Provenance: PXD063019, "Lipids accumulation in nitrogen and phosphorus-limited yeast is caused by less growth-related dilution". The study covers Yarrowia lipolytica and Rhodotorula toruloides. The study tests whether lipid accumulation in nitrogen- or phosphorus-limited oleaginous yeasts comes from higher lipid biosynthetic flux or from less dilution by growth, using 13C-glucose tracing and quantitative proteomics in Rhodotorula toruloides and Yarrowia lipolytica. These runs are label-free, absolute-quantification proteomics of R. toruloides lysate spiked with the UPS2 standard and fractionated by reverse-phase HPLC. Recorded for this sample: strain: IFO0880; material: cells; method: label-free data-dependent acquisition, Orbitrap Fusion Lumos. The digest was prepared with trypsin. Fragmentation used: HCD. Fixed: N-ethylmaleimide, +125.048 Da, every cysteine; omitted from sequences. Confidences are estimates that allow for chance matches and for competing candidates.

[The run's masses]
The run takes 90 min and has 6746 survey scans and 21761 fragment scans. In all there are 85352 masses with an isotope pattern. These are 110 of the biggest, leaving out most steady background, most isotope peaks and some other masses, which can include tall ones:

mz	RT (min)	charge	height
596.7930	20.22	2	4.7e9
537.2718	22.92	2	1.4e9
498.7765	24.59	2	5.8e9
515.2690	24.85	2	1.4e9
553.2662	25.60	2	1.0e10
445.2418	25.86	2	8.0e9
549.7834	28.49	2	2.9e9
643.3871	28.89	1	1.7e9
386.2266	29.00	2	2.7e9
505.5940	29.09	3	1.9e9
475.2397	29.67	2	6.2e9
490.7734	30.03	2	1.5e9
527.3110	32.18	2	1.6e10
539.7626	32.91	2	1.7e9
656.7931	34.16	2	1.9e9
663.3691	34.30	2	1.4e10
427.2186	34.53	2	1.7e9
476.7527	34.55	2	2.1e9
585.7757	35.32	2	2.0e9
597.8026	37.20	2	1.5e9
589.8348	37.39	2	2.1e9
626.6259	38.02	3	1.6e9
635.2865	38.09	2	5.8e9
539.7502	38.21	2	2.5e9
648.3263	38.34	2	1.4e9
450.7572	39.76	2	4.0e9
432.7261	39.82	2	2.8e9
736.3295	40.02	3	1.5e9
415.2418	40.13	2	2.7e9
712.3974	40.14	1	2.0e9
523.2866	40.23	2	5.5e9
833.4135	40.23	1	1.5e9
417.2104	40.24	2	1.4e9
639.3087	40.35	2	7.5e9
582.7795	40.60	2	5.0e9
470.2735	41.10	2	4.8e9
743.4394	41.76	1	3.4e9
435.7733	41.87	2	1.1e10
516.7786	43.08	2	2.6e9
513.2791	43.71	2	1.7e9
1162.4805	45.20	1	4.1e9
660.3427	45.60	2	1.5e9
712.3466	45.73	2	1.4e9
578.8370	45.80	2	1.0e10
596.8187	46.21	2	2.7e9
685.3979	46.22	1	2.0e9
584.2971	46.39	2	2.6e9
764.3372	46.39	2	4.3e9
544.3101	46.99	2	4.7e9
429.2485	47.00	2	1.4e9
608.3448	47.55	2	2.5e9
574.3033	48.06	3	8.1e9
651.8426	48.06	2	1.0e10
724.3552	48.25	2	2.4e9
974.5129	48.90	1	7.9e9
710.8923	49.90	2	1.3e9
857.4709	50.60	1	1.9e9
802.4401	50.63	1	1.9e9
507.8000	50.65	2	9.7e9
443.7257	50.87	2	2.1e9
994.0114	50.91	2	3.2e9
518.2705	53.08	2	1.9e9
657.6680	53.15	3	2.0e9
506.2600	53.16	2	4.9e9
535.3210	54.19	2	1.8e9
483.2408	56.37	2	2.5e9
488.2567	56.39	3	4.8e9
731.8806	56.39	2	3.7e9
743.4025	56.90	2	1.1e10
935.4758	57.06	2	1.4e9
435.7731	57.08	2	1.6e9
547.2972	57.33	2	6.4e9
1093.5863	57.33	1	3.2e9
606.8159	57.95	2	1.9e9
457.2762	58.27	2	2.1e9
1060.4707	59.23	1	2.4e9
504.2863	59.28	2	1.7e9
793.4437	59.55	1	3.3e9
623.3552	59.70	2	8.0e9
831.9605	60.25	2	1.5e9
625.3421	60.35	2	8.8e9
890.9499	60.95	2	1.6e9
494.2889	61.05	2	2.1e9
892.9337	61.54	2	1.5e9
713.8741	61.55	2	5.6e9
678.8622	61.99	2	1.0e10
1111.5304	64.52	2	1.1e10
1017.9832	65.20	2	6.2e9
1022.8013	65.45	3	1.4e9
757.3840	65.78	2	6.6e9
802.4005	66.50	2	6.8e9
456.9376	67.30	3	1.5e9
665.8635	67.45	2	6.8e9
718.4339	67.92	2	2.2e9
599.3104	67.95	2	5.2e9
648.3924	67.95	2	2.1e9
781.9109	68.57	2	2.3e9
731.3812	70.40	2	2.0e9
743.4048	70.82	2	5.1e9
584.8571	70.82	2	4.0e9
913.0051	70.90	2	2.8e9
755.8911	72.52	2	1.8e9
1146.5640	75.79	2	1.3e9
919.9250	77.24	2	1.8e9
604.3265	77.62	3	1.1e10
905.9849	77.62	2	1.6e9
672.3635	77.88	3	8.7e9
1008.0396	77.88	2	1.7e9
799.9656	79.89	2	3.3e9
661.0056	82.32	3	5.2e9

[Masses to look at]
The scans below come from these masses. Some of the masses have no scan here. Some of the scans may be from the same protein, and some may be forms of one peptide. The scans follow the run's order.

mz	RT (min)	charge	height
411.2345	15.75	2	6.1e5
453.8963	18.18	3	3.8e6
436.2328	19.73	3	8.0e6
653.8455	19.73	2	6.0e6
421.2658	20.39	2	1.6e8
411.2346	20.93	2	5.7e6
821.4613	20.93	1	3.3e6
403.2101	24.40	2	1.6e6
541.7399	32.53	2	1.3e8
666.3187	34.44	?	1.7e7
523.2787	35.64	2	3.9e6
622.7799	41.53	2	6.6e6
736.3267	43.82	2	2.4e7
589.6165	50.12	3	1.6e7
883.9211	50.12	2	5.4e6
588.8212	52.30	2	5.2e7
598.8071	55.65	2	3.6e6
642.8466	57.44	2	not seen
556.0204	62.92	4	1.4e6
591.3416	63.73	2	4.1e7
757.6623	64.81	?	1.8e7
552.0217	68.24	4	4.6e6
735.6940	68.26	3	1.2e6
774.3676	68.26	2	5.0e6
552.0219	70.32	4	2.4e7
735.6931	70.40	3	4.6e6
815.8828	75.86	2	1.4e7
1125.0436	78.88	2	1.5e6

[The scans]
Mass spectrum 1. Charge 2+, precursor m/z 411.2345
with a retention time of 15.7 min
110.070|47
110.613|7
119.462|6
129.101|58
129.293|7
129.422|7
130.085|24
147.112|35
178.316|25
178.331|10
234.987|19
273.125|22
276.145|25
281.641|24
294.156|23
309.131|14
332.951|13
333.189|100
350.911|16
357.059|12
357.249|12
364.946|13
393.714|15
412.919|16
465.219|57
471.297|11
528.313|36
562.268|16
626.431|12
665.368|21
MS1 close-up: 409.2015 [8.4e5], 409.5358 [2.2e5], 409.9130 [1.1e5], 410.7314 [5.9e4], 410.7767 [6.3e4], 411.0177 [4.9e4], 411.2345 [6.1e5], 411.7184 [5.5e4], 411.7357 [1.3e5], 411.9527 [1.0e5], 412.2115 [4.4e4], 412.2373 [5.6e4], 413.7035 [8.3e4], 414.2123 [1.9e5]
Explained peaks:
* 110.070 = imm. H
* 129.101 = a2
* 130.085 = y1-17
* 147.112 = y1
* 273.125 = b6-17^2
* 276.145 = b3-18
* 281.641 = b6^2
* 294.156 = b3
* 309.131 = int(HGN)
* 333.189 = y6^2
* 357.249 = y3
* 465.219 = b5
* 471.297 = y4
* 528.313 = y5
* 562.268 = b6
* 665.368 = y6
Peptide: GVHGNPLK
Confidence: confident, 99%

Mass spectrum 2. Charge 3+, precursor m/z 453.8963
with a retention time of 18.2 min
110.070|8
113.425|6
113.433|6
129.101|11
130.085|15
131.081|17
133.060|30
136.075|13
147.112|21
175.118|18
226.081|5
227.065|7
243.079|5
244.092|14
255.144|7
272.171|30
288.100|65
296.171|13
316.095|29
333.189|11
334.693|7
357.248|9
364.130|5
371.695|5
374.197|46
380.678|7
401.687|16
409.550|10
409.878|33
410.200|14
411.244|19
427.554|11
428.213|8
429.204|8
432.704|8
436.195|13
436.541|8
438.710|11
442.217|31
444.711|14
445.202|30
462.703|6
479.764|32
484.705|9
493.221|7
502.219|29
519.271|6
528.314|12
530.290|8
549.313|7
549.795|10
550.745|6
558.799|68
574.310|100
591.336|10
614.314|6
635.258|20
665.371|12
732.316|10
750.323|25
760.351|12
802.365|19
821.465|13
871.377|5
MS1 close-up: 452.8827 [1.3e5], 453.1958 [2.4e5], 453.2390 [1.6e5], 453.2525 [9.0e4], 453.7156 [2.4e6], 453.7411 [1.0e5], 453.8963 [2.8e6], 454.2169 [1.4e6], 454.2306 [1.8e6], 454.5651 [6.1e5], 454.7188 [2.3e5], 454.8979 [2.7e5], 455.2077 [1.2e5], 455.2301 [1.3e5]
Against scan 1, the neutral mass is about 538.21 Da heavier. Shared peaks include that scan's y1, y3, y5, y6 and y6^2. Moved by the same mass, divided by the ion's charge: that scan's b6^2 to 550.745 (b11^2 here).
Explained peaks:
* 110.070 = imm. H
* 129.101 = y1-18
* 130.085 = y1-17
* 147.112 = y1
* 226.081 = b2-18
* 227.065 = b2-17
* 244.092 = b2
* 333.189 = y6^2
* 357.248 = y3
* 436.195 = b9-18^2
* 445.202 = b9^2
* 479.764 = y9^2
* 493.221 = b10-18^2
* 502.219 = b10^2
* 528.314 = y5
* 530.290 = y10^2
* 549.795 = y11-18^2
* 550.745 = b11^2
* 558.799 = y11^2
* 614.314 = y12-17^2
* 665.371 = y6
* 821.465 = y8
* 871.377 = b9-18
Peptide: DQGTHGVHGNPLK
Confidence: confident, 99%

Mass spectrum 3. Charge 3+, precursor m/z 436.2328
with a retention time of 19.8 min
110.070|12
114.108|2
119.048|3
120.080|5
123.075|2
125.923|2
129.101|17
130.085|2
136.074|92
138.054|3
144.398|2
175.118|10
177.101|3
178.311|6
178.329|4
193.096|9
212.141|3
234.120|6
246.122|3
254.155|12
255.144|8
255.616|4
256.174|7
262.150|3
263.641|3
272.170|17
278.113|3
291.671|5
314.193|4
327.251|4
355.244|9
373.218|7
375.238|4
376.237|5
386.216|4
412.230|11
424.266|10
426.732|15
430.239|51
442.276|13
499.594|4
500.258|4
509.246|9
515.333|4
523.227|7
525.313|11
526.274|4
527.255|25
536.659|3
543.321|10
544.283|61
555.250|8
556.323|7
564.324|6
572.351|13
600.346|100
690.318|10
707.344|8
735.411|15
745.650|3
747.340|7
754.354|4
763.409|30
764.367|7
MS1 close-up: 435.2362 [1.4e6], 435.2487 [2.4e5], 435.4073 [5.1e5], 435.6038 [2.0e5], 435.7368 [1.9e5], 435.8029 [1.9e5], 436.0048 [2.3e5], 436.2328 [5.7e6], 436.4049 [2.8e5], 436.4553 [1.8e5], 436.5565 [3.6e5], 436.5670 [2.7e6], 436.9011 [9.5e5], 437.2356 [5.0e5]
Explained peaks:
* 120.080 = b2-17^2
* 136.074 = imm. Y
* 175.118 = y1
* 255.144 = y2-17
* 256.174 = b2
* 263.641 = y5-18^2
* 272.170 = y2
* 278.113 = int(YN)
* 291.671 = b6-18^2
* 327.251 = a3
* 355.244 = b3
* 373.218 = y3
* 412.230 = y4-18
* 424.266 = b4-18
* 430.239 = y4
* 442.276 = b4
* 525.313 = b5-18
* 526.274 = y5-18
* 527.255 = y5-17
* 543.321 = b5
* 544.283 = y5
* 572.351 = a6
* 600.346 = b6
* 690.318 = y6-17
* 707.344 = y6
* 735.411 = a7
* 747.340 = y7-17
* 763.409 = b7
* 764.367 = y7
Peptide: RVVSTGYNGTPR
Confidence: confident, 99%

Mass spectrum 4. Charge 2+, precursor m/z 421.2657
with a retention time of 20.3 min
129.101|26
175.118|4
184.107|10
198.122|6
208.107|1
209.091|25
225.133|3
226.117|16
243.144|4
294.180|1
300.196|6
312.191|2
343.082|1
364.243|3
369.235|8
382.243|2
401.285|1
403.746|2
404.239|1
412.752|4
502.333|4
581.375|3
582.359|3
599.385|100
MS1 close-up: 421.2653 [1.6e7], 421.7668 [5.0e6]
Explained peaks:
* 175.118 = y1
* 225.133 = b2-18
* 226.117 = b2-17
* 243.144 = b2
* 294.180 = int(PTL-18)
* 300.196 = y5^2
* 312.191 = int(PTL)
* 364.243 = y6^2
* 401.285 = y3
* 412.752 = parent-17^2
* 502.333 = y4
* 581.375 = y5-18
* 582.359 = y5-17
* 599.385 = y5
Peptide: NKPTLIR
Confidence: confident, 99%

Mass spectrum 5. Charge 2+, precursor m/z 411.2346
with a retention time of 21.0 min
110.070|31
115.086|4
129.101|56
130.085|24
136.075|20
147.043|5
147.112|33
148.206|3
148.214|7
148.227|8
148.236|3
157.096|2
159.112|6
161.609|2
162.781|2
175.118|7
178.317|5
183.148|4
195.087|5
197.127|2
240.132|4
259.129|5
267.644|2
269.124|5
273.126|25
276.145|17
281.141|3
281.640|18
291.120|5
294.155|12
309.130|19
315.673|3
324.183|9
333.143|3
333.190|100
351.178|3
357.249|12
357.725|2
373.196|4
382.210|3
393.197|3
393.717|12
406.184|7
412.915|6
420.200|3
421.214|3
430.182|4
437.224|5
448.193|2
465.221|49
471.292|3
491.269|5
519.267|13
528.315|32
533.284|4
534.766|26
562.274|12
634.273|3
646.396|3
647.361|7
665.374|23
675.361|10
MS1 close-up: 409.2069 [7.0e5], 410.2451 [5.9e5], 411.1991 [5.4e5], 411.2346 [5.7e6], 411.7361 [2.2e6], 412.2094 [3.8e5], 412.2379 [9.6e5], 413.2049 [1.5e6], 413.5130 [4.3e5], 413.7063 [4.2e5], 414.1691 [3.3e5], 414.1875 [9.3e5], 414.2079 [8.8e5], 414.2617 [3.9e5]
The same precursor as scan 1, but 5 min later. Shared peaks include scan 1's b6, b6^2, y1, y3, y4, y5, y6 and y6^2.
Explained peaks:
* 110.070 = imm. H
* 129.101 = a2
* 130.085 = y1-17
* 147.112 = y1
* 157.096 = b2
* 195.087 = int(HG)
* 269.124 = int(GNP)
* 273.126 = b6-17^2
* 276.145 = b3-18
* 281.640 = b6^2
* 294.155 = b3
* 309.130 = int(HGN)
* 333.190 = y6^2
* 351.178 = b4
* 357.249 = y3
* 382.210 = int(GNPL)
* 406.184 = int(HGNP)
* 437.224 = a5
* 448.193 = b5-17
* 465.221 = b5
* 471.292 = y4
* 528.315 = y5
* 562.274 = b6
* 647.361 = a7
* 665.374 = y6
* 675.361 = b7
Peptide: GVHGNPLK
Confidence: confident, 99%

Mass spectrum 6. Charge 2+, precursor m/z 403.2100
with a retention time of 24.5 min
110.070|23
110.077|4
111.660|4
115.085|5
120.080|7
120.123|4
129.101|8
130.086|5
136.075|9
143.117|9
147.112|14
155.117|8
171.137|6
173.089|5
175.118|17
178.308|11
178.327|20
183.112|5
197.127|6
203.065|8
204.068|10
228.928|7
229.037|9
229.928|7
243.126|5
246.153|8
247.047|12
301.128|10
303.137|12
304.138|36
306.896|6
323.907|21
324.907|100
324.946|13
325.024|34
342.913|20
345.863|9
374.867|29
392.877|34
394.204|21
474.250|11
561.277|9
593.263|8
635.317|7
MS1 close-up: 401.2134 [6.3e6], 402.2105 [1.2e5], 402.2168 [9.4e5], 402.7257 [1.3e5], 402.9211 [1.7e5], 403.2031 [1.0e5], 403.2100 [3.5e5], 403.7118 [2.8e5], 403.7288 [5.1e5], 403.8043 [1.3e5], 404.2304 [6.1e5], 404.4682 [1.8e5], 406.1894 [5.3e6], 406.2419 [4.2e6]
Explained peaks: no assignments
Peptide: not identified

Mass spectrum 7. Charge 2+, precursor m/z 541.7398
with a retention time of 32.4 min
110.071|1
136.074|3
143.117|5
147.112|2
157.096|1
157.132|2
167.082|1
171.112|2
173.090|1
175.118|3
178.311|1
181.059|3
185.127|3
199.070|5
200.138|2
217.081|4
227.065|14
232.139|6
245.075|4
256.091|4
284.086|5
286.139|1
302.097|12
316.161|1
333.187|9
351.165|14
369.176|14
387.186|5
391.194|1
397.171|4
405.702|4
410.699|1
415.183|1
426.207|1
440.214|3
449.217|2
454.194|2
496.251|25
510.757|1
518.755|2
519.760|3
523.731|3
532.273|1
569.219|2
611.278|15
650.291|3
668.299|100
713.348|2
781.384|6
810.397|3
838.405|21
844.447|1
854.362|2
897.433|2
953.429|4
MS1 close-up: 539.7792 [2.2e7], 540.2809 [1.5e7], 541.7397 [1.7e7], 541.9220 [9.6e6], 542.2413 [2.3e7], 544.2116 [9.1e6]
Explained peaks:
* 136.074 = imm. Y
* 143.117 = int(GL-28)
* 171.112 = int(GL)
* 175.118 = y1
* 217.081 = a2
* 227.065 = b2-18
* 232.139 = y2
* 245.075 = b2
* 284.086 = b3-18
* 286.139 = int(N(deam)GL)
* 302.097 = b3
* 316.161 = y3-17
* 333.187 = y3
* 387.186 = a4
* 391.194 = y7^2
* 397.171 = b4-18
* 410.699 = y8-18^2
* 415.183 = b4
* 454.194 = b5-18
* 496.251 = y4
* 569.219 = b6-18
* 611.278 = y5
* 650.291 = y6-18
* 668.299 = y6
* 781.384 = y7
* 838.405 = y8
* 953.429 = y9
Peptide: EN(deam)GLGDYTGR
Confidence: confident, 99%

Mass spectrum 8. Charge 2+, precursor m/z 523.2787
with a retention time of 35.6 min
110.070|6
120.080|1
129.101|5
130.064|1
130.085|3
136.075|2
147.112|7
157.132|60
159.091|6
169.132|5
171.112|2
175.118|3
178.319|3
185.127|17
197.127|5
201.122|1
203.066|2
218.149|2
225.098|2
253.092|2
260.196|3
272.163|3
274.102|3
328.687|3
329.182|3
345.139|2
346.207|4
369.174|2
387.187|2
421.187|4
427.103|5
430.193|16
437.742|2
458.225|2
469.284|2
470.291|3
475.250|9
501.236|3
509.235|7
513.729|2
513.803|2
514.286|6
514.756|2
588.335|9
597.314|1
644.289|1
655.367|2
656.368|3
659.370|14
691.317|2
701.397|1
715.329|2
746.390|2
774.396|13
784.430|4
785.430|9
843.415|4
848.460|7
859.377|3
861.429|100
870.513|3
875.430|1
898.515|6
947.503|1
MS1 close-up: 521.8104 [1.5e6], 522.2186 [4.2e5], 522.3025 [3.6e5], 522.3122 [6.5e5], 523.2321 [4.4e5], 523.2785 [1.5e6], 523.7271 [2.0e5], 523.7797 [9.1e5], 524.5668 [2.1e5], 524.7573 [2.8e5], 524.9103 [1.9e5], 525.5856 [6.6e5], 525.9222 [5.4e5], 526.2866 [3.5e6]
Explained peaks:
* 129.101 = y1-18
* 130.085 = y1-17
* 147.112 = y1
* 157.132 = a2
* 185.127 = b2
* 201.122 = y2-17
* 203.066 = int(SD)
* 218.149 = y2
* 272.163 = b3
* 274.102 = int(SDA)
* 329.182 = y3-17
* 346.207 = y3
* 369.174 = b4-18
* 387.187 = b4
* 458.225 = b5
* 475.250 = y4
* 588.335 = y5
* 659.370 = y6
* 774.396 = y7
* 843.415 = y8-18
* 861.429 = y8
Peptide: AISDAIEQAK
Confidence: confident, 99%

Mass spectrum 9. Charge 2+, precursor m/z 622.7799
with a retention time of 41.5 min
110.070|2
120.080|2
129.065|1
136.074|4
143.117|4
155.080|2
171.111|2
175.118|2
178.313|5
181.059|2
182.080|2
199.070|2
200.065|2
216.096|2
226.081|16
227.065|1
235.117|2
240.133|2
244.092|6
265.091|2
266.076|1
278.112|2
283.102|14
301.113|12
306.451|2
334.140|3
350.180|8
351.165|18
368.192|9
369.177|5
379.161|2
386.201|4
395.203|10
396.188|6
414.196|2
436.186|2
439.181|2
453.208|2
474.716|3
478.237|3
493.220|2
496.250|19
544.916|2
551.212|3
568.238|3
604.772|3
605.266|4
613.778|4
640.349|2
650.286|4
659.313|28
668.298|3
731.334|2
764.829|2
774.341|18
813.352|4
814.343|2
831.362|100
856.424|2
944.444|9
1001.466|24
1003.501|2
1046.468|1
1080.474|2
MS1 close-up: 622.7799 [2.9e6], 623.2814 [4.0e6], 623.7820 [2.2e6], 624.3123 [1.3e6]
Explained peaks:
* 136.074 = imm. Y
* 143.117 = int(GL-28)
* 171.111 = int(GL)
* 182.080 = y1
* 216.096 = a2
* 226.081 = b2-18
* 227.065 = b2-17
* 244.092 = b2
* 283.102 = b3-18
* 301.113 = b3
* 379.161 = y6-17^2
* 386.201 = a4
* 395.203 = y3
* 396.188 = b4-18
* 414.196 = b4
* 453.208 = b5-18
* 478.237 = y4-18
* 496.250 = y4
* 568.238 = b6-18
* 613.778 = parent-18^2
* 659.313 = y5
* 774.341 = y6
* 813.352 = y7-18
* 831.362 = y7
* 944.444 = y8
* 1001.466 = y9
Peptide: ENGLGDYTGRY
Confidence: confident, 99%

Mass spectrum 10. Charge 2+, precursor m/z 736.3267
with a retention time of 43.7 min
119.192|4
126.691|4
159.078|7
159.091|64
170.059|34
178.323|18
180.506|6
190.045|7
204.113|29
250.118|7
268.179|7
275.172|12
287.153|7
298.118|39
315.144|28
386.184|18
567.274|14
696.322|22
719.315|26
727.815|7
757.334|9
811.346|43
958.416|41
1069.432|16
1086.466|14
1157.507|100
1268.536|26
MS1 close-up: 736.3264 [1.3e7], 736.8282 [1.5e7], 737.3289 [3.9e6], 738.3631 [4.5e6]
Explained peaks:
* 159.091 = imm. W
* 275.172 = y2
* 287.153 = a2
* 298.118 = b2-17
* 315.144 = b2
* 386.184 = b3
* 567.274 = y4
* 696.322 = y5
* 727.815 = parent-17^2
* 811.346 = y6
* 958.416 = y7
* 1069.432 = y8-17
* 1086.466 = y8
* 1157.507 = y9
* 1268.536 = y10-17
Peptide: WQAQFN(deam)EYEQK
Confidence: confident, 99%

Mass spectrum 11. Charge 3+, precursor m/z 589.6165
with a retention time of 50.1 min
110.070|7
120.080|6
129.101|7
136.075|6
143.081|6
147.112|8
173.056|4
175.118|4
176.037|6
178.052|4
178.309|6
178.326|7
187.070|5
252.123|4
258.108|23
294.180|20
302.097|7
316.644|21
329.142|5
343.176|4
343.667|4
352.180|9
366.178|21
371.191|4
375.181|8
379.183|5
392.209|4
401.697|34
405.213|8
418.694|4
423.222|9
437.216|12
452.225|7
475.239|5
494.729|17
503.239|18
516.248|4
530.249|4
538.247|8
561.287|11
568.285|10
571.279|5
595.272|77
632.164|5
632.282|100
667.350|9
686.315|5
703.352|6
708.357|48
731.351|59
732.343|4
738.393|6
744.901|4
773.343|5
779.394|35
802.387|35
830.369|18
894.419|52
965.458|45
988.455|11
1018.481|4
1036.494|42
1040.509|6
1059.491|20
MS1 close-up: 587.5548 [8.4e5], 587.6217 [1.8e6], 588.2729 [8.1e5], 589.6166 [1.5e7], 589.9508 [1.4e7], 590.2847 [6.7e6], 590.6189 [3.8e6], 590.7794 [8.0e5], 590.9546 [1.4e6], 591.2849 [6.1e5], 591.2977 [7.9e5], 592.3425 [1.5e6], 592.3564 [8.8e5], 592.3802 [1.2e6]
Explained peaks:
* 120.080 = imm. F
* 129.101 = y1-18
* 143.081 = int(AA)
* 147.112 = y1
* 173.056 = int(GD)
* 187.070 = int(AD)
* 252.123 = b4^2
* 258.108 = int(QE)
* 294.180 = y2
* 302.097 = int(GDE)
* 316.644 = b5^2
* 366.178 = b6^2
* 371.191 = int(EVAA)
* 375.181 = b3
* 401.697 = b7^2
* 405.213 = y3-18
* 423.222 = y3
* 437.216 = b8^2
* 494.729 = b9^2
* 503.239 = b4
* 530.249 = b10^2
* 538.247 = y4
* 568.285 = y11^2
* 595.272 = y5
* 632.282 = b5
* 667.350 = b6-64
* 703.352 = a6
* 708.357 = y6
* 731.351 = b6
* 738.393 = b7-64
* 779.394 = y7
* 802.387 = b7
* 894.419 = y8
* 965.458 = y9
* 988.455 = b9
* 1018.481 = y10-18
* 1036.494 = y10
* 1059.491 = b10
Peptide: RM(ox)AQEVAADALGDEFK
Confidence: confident, 99%

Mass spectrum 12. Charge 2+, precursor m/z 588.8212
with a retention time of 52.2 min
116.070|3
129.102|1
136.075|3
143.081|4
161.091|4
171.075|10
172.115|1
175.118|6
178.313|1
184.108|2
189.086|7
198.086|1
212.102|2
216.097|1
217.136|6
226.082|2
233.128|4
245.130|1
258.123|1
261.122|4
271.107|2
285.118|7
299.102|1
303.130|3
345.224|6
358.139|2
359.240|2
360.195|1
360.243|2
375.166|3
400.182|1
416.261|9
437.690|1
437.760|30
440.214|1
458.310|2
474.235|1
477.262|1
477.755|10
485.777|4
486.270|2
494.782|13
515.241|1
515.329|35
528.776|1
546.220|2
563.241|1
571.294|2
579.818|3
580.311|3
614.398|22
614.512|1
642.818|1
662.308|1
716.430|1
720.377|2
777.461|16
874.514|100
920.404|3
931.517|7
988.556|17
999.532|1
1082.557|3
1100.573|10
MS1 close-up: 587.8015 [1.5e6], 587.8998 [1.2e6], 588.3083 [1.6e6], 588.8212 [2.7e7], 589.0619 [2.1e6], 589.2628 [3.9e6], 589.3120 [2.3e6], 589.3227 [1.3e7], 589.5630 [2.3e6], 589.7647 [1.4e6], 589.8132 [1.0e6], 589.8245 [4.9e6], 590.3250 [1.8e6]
Explained peaks:
* 136.075 = imm. Y
* 161.091 = a2
* 171.075 = b2-18
* 175.118 = y1
* 184.108 = int(NP-28)
* 189.086 = b2
* 198.086 = int(TN-18)
* 212.102 = int(NP)
* 216.097 = int(TN)
* 233.128 = int(PY-28)
* 261.122 = int(PY)
* 285.118 = b3-18
* 303.130 = b3
* 345.224 = y3
* 375.166 = int(NPY)
* 400.182 = b4
* 437.760 = y8^2
* 458.310 = y4
* 474.235 = int(NPYV)
* 486.270 = y9-17^2
* 494.782 = y9^2
* 515.329 = y5
* 546.220 = b5-17
* 563.241 = b5
* 579.818 = parent-18^2
* 580.311 = parent-17^2
* 614.398 = y6
* 662.308 = b6
* 777.461 = y7
* 874.514 = y8
* 988.556 = y9
Peptide: STNPYVGLGIR
Confidence: confident, 99%

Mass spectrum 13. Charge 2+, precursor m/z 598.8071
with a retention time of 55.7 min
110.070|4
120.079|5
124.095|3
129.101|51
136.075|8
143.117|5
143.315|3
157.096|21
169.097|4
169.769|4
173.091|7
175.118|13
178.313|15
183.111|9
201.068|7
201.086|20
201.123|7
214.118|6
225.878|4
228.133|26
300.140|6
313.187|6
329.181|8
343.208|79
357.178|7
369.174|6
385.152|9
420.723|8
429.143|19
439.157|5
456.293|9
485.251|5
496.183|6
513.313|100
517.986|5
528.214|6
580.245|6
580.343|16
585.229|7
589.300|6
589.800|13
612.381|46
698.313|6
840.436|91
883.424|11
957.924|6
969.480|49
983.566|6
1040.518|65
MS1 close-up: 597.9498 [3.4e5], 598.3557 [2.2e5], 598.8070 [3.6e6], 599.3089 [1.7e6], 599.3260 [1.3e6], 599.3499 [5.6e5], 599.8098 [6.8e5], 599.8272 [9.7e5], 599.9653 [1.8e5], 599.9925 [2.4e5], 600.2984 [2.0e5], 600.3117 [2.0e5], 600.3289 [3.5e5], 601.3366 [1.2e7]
Explained peaks:
* 129.101 = a2
* 157.096 = b2
* 169.097 = int(PA)
* 173.091 = int(AE-28)
* 175.118 = y1
* 201.086 = int(AE)
* 228.133 = b3
* 329.181 = a4
* 343.208 = y3
* 357.178 = b4
* 385.152 = int(CVG)
* 420.723 = y7^2
* 429.143 = int(AEC)
* 456.293 = y4
* 485.251 = y8^2
* 513.313 = y5
* 528.214 = int(VAEC)
* 585.229 = b5
* 589.800 = parent-18^2
* 612.381 = y6
* 840.436 = y7
* 969.480 = y8
* 1040.518 = y9
Peptide: GVAECVGIPAR
Confidence: confident, 99%

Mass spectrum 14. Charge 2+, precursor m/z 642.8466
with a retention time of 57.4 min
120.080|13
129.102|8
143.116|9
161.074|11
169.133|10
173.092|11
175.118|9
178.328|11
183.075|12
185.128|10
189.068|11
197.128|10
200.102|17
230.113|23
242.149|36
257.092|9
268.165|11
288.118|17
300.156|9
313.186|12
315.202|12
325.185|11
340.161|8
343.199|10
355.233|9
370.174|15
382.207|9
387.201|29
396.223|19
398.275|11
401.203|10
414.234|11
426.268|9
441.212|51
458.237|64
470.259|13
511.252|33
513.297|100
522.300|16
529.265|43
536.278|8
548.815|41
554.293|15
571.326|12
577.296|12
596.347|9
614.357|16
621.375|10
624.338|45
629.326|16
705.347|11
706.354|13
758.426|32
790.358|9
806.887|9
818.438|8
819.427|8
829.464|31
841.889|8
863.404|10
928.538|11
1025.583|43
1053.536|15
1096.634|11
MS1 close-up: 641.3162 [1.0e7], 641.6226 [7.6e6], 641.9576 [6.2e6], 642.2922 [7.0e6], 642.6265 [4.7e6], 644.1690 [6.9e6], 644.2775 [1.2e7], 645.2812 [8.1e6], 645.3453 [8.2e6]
Explained peaks:
* 120.080 = imm. F
* 161.074 = a2
* 175.118 = y1
* 189.068 = b2
* 268.165 = int(APV)
* 513.297 = y9^2
* 522.300 = y4
* 548.815 = y10^2
* 621.375 = y5
* 758.426 = y6
* 829.464 = y7
* 928.538 = y8
* 1025.583 = y9
* 1096.634 = y10
Peptide: GMAPVAHVLFSR
Confidence: confident, 99%

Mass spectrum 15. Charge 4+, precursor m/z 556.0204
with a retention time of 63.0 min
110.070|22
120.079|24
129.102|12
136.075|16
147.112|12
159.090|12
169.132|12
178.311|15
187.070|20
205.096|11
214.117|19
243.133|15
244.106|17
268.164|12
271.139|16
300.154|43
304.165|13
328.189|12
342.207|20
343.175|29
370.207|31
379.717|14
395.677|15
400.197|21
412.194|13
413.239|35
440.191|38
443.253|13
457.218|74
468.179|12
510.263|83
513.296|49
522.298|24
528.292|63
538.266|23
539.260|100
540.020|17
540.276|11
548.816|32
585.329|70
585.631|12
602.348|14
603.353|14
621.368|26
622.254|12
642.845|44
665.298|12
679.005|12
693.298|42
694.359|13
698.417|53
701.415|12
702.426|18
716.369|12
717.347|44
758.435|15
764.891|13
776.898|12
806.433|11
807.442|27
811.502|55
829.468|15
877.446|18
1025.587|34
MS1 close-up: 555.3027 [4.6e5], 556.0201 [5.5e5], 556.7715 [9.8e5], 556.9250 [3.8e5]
Relative to scan 14, the neutral mass is about 936.37 Da heavier. Shared peaks include scan 14's y4, y5, y6, y7, y9, y9^2 and y10^2.
Explained peaks:
* 110.070 = imm. H
* 120.079 = imm. F
* 187.070 = b2
* 268.164 = int(APV)
* 379.717 = y6^2
* 395.677 = b9^2
* 440.191 = a5
* 468.179 = b5
* 510.263 = y14^3
* 513.296 = y9^2
* 522.298 = y4
* 540.020 = parent-64^4
* 540.276 = parent-64^4 M+1
* 548.816 = y10^2
* 603.353 = y5-18
* 621.368 = y5
* 622.254 = b7
* 642.845 = y12^2
* 665.298 = a8
* 679.005 = y20^3
* 693.298 = b8
* 716.369 = y13^2
* 717.347 = y21^3
* 758.435 = y6
* 764.891 = y14^2
* 829.468 = y7
* 877.446 = y17^2
* 1025.587 = y9
Peptide: AN(deam)SGHPGAPM(ox)GMAPVAHVLFSR
Confidence: fairly confident, 90%
Close rivals: AN(deam)SGHPGAPMGM(ox)APVAHVLFSR, doubtful, 5%

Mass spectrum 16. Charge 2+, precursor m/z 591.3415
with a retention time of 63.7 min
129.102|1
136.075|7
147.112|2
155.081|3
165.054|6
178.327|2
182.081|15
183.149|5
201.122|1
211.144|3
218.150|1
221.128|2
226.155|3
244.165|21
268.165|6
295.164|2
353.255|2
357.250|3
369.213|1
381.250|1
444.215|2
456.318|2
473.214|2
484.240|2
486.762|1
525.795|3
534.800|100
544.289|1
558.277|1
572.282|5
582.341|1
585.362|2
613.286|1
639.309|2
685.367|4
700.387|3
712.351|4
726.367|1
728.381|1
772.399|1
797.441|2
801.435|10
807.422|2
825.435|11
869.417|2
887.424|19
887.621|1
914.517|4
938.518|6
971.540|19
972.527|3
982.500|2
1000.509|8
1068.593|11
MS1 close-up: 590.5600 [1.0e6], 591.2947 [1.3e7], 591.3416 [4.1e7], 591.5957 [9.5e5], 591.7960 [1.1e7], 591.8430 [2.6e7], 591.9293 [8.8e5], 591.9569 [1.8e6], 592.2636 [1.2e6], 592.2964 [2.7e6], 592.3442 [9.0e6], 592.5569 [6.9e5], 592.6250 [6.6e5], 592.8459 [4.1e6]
Explained peaks:
* 129.102 = y1-18
* 147.112 = y1
* 155.081 = int(PG)
* 183.149 = a2
* 211.144 = b2
* 226.155 = y2-18
* 244.165 = y2
* 268.165 = b3
* 353.255 = a4
* 357.250 = y3
* 369.213 = int(PGLT)
* 381.250 = b4
* 456.318 = y4
* 484.240 = int(PGLTD)
* 525.795 = y10-18^2
* 534.800 = y10^2
* 582.341 = parent-18^2
* 585.362 = y5
* 613.286 = int(PGLTDE)
* 700.387 = y6
* 726.367 = b7
* 797.441 = a8
* 801.435 = y7
* 807.422 = b8-18
* 825.435 = b8
* 914.517 = y8
* 938.518 = b9
* 971.540 = y9
* 1068.593 = y10
Peptide: IPGLTDEVLPK
Confidence: confident, 99%

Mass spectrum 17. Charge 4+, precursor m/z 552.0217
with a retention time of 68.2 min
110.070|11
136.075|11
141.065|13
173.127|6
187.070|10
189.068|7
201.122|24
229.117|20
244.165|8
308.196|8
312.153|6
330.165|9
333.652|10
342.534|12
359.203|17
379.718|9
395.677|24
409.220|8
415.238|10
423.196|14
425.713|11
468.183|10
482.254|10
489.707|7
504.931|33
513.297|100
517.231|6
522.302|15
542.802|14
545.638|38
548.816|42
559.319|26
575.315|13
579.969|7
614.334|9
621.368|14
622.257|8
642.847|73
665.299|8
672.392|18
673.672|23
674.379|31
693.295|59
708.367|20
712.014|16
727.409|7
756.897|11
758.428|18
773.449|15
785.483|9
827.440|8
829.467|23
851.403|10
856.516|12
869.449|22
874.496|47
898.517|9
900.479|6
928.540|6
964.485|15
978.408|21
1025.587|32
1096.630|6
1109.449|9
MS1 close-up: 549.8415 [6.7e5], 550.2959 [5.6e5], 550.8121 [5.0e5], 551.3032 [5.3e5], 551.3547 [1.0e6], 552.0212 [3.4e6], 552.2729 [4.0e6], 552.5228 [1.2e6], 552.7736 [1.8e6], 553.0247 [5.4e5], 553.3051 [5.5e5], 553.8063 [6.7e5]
Against scan 15, the neutral mass is about 15.99 Da lighter. Shared peaks include scan 15's y5, y6, y6^2, y7, y9, y9^2, y10^2 and y12^2. Shifted by that mass, divided by the ion's charge: scan 15's y13^2 to 708.367, y14^2 to 756.897, y14^3 to 504.931, y17^2 to 869.449, y20^3 to 673.672.
Explained peaks:
* 110.070 = imm. H
* 187.070 = b2
* 189.068 = int(MG)
* 342.534 = y9^3
* 379.718 = y6^2
* 395.677 = b9^2
* 409.220 = y3
* 415.238 = y7^2
* 468.183 = b5
* 489.707 = b11^2
* 504.931 = y14^3
* 513.297 = y9^2
* 522.302 = y4
* 548.816 = y10^2
* 579.969 = y17^3
* 614.334 = y11^2
* 621.368 = y5
* 622.257 = b7
* 642.847 = y12^2
* 665.299 = a8
* 673.672 = y20^3
* 693.295 = b8
* 708.367 = y13^2
* 712.014 = y21^3
* 756.897 = y14^2
* 758.428 = y6
* 829.467 = y7
* 869.449 = y17^2
* 928.540 = y8
* 978.408 = b11
* 1025.587 = y9
* 1096.630 = y10
* 1109.449 = b12
Peptide: AN(deam)SGHPGAPMGMAPVAHVLFSR
Confidence: confident, 98%

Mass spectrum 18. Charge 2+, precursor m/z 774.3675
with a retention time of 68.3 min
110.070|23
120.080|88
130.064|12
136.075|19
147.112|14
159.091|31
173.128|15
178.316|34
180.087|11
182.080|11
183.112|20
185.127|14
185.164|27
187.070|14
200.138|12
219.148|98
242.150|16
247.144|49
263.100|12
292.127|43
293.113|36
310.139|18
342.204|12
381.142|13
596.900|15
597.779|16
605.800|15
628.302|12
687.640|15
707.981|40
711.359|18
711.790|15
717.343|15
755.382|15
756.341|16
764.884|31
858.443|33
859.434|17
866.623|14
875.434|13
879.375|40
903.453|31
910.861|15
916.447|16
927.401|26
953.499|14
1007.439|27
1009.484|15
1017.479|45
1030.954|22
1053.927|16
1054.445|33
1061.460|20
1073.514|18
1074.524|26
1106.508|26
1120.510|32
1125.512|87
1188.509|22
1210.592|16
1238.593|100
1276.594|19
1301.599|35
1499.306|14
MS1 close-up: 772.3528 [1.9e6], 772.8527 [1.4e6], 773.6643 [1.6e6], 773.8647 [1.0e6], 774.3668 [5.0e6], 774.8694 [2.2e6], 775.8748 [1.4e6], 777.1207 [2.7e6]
Explained peaks:
* 110.070 = imm. H
* 120.080 = imm. F
* 136.075 = imm. Y
* 182.080 = y1
* 219.148 = a2
* 247.144 = b2
* 292.127 = y2-18
* 293.113 = y2-17
* 310.139 = y2
* 755.382 = b7
* 1125.512 = b10
* 1188.509 = y10
* 1238.593 = b11
* 1301.599 = y11
Peptide: FVLSNGHACALQY
Confidence: confident, 99%

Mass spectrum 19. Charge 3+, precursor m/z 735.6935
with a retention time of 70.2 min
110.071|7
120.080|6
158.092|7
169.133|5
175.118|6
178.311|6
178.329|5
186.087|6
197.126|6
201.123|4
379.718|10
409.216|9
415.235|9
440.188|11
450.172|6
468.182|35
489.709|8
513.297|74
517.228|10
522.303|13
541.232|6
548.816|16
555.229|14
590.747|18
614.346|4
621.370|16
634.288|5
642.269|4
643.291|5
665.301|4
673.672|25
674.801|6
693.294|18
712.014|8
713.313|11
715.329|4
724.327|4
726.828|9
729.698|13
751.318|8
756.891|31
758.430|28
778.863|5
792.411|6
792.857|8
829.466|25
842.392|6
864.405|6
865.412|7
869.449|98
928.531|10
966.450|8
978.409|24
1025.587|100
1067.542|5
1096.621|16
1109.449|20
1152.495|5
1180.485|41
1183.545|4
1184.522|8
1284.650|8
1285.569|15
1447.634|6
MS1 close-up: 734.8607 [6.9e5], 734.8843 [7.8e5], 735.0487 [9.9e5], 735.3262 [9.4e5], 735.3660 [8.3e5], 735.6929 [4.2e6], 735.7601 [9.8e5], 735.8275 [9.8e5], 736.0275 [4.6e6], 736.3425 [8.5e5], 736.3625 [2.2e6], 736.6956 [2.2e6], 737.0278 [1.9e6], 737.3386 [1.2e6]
Same neutral mass as scan 17, in a different charge state, but 2 min later. The peaks in common include scan 17's y9, y9^2, y10, y10^2, y14^2, y17^2, y20^3 and y21^3.
Explained peaks:
* 110.071 = imm. H
* 120.080 = imm. F
* 158.092 = y1-17
* 169.133 = int(PV-28)
* 175.118 = y1
* 197.126 = int(PV)
* 379.718 = y6^2
* 409.216 = y3
* 415.235 = y7^2
* 440.188 = a5
* 450.172 = b5-18
* 468.182 = b5
* 489.709 = b11^2
* 513.297 = y9^2
* 522.303 = y4
* 548.816 = y10^2
* 555.229 = b12^2
* 590.747 = b13^2
* 621.370 = y5
* 665.301 = a8
* 673.672 = y20^3
* 693.294 = b8
* 712.014 = y21^3
* 724.327 = b16^2
* 729.698 = parent-18^3
* 756.891 = y14^2
* 758.430 = y6
* 792.411 = y15^2
* 792.857 = b17^2
* 829.466 = y7
* 842.392 = b18^2
* 869.449 = y17^2
* 928.531 = y8
* 978.409 = b11
* 1025.587 = y9
* 1096.621 = y10
* 1109.449 = b12
* 1152.495 = a13
* 1180.485 = b13
* 1447.634 = b16
Peptide: AN(deam)SGHPGAPMGMAPVAHVLFSR
Confidence: leaning, 70%
Close rivals: something else, doubtful, 30%

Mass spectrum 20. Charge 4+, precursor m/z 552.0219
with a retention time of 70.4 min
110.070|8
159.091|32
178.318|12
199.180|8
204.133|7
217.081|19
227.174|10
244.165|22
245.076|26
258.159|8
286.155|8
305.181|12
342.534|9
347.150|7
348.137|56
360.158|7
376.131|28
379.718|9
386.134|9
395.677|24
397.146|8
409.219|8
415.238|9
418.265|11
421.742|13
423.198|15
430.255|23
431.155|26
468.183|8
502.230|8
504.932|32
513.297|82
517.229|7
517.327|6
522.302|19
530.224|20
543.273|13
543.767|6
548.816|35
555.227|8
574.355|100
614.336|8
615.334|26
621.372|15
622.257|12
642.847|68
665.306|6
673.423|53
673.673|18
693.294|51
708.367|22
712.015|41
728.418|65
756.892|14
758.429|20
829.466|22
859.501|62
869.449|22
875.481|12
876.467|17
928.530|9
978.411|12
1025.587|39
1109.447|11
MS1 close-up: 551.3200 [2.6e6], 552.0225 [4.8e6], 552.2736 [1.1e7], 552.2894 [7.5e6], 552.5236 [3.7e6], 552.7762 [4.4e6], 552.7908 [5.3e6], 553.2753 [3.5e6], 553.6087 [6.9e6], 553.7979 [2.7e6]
The same precursor as scan 17, but 2 min later. Shared peaks include scan 17's y11^2, y12^2, y13^2, y14^2, y14^3, y17^2, y20^3 and y21^3.
Explained peaks:
* 110.070 = imm. H
* 342.534 = y9^3
* 347.150 = b8^2
* 379.718 = y6^2
* 395.677 = b9^2
* 397.146 = int(N(deam)SGH)
* 409.219 = y3
* 415.238 = y7^2
* 468.183 = b5
* 504.932 = y14^3
* 513.297 = y9^2
* 522.302 = y4
* 548.816 = y10^2
* 555.227 = b12^2
* 614.336 = y11^2
* 621.372 = y5
* 622.257 = b7
* 642.847 = y12^2
* 673.673 = y20^3
* 693.294 = b8
* 708.367 = y13^2
* 712.015 = y21^3
* 756.892 = y14^2
* 758.429 = y6
* 829.466 = y7
* 869.449 = y17^2
* 928.530 = y8
* 978.411 = b11
* 1025.587 = y9
* 1109.447 = b12
Peptide: AN(deam)SGHPGAPMGMAPVAHVLFSR
Confidence: fairly confident, 95%

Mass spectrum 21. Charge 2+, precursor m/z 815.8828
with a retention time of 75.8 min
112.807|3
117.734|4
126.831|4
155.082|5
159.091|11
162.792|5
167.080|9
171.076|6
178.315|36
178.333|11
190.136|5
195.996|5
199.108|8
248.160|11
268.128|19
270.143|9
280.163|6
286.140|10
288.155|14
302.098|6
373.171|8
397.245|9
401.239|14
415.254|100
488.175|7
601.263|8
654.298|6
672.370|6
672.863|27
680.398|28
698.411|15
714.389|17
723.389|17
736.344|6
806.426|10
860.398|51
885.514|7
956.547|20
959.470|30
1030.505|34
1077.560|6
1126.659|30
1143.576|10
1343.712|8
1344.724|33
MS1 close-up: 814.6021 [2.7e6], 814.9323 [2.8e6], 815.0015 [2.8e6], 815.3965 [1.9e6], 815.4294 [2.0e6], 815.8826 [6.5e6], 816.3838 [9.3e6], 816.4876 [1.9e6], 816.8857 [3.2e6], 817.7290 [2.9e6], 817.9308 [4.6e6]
Explained peaks:
* 159.091 = imm. W
* 302.098 = b3
* 488.175 = b4
* 601.263 = b5
* 654.298 = b6-18
* 860.398 = y8
* 959.470 = y9
* 1030.505 = y10
* 1143.576 = y11
Peptide: DGEWLAVGGWDGNVR
Confidence: fairly confident, 90%

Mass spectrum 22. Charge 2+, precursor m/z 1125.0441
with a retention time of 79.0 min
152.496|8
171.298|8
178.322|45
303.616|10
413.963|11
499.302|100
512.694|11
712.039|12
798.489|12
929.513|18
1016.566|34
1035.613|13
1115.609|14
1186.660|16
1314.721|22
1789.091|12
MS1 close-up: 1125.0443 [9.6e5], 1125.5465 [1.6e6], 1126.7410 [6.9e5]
Explained peaks:
* 499.302 = y4
* 798.489 = y7
* 929.513 = y8
* 1016.566 = y9
* 1115.609 = y10
* 1186.660 = y11
* 1314.721 = y12
Peptide: YNVQDDAEQAVSMSLVPLNR
Confidence: fairly confident, 90%

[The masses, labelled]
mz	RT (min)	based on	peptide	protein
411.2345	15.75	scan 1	GVHGNPLK	Transketolase (A0A2T0A7S1)
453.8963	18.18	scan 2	DQGTHGVHGNPLK	Transketolase (A0A2T0A7S1)
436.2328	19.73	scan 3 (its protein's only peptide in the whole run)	RVVSTGYNGTPR	Deoxycytidylate deaminase (A0A0K3C7M0) (rests on one peptide)
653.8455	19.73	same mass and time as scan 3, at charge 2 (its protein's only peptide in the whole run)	RVVSTGYNGTPR	Deoxycytidylate deaminase (A0A0K3C7M0) (rests on one peptide)
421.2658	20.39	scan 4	NKPTLIR	Transketolase (A0A2T0A7S1)
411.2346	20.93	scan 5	GVHGNPLK	Transketolase (A0A2T0A7S1)
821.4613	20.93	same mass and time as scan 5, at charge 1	GVHGNPLK	Transketolase (A0A2T0A7S1)
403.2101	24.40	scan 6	unassigned	-
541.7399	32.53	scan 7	EN(deam)GLGDYTGR	Transketolase (A0A2T0A7S1)
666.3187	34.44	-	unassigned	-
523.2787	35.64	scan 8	AISDAIEQAK	Transketolase (A0A2T0A7S1)
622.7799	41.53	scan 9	ENGLGDYTGRY	Transketolase (A0A2T0A7S1)
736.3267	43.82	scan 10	WQAQFN(deam)EYEQK	Transketolase (A0A2T0A7S1)
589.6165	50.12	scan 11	RM(ox)AQEVAADALGDEFK	40S ribosomal protein S6 (A0A061BFS2)
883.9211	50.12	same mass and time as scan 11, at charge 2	RM(ox)AQEVAADALGDEFK	40S ribosomal protein S6 (A0A061BFS2)
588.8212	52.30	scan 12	STNPYVGLGIR	BY PROTMAP: gi|647400449|emb|CDR45917.1| RHTO0S11e06326g1_1 [Rhodosporidium toruloides] (A0A0K3CRS2)
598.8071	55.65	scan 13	GVAECVGIPAR	BY PROTMAP: gi|647400449|emb|CDR45917.1| RHTO0S11e06326g1_1 [Rhodosporidium toruloides] (A0A0K3CRS2)
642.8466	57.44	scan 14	GMAPVAHVLFSR	Transketolase (A0A2T0A7S1)
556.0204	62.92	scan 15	AN(deam)SGHPGAPM(ox)GMAPVAHVLFSR (site uncertain)	Transketolase (A0A2T0A7S1)
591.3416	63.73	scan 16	IPGLTDEVLPK	40S ribosomal protein S6 (A0A061BFS2)
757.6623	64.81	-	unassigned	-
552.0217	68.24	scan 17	AN(deam)SGHPGAPMGMAPVAHVLFSR	Transketolase (A0A2T0A7S1)
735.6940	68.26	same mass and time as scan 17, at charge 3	AN(deam)SGHPGAPMGMAPVAHVLFSR	Transketolase (A0A2T0A7S1)
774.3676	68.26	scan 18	FVLSNGHACALQY	Transketolase (A0A2T0A7S1)
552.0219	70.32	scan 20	AN(deam)SGHPGAPMGMAPVAHVLFSR	Transketolase (A0A2T0A7S1)
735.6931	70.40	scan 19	AN(deam)SGHPGAPMGMAPVAHVLFSR (uncertain)	Transketolase (A0A2T0A7S1), if the peptide is right
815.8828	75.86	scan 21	DGEWLAVGGWDGNVR	BY PROTMAP: gi|647400449|emb|CDR45917.1| RHTO0S11e06326g1_1 [Rhodosporidium toruloides] (A0A0K3CRS2)
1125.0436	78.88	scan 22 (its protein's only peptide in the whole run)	YNVQDDAEQAVSMSLVPLNR	BY PROTMAP: gi|472580337|gb|EMS18147.1| Zn(2)-C6 fungal-type transcription factor [Rhodosporidium toruloides NP11] gi|647398400|emb|CDR42259.1| RHTO0S06e11804g1_1 [Rhodosporidium toruloides] (A0A0K3CBU6) (rests on one peptide)

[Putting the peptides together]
- Scans 1, 2, 4, 5, 7, 8, 9, 10, 14, 15, 17, 18 and 20: 10 peptides of Transketolase (AAT19DRAFT_15631, A0A2T0A7S1). These scans cover residues 27-48, 65-77, 229-238, 242-248, 259-271, 314-324 and 403-413 of its 687 residues. Scan 19 may belong here too.
- Scans 11 and 16: 2 peptides of 40S ribosomal protein S6 (RHTO0S_20e01816g, A0A061BFS2). These scans cover residues 31-46 and 121-131 of its 238 residues.
- Scans 12, 13 and 21: 3 peptides of BY PROTMAP: gi|647400449|emb|CDR45917.1| RHTO0S11e06326g1_1 [Rhodosporidium toruloides] (FGENESH: predicted gene_16.87, A0A0K3CRS2). These scans cover residues 300-310, 317-331 and 517-527 of its 613 residues.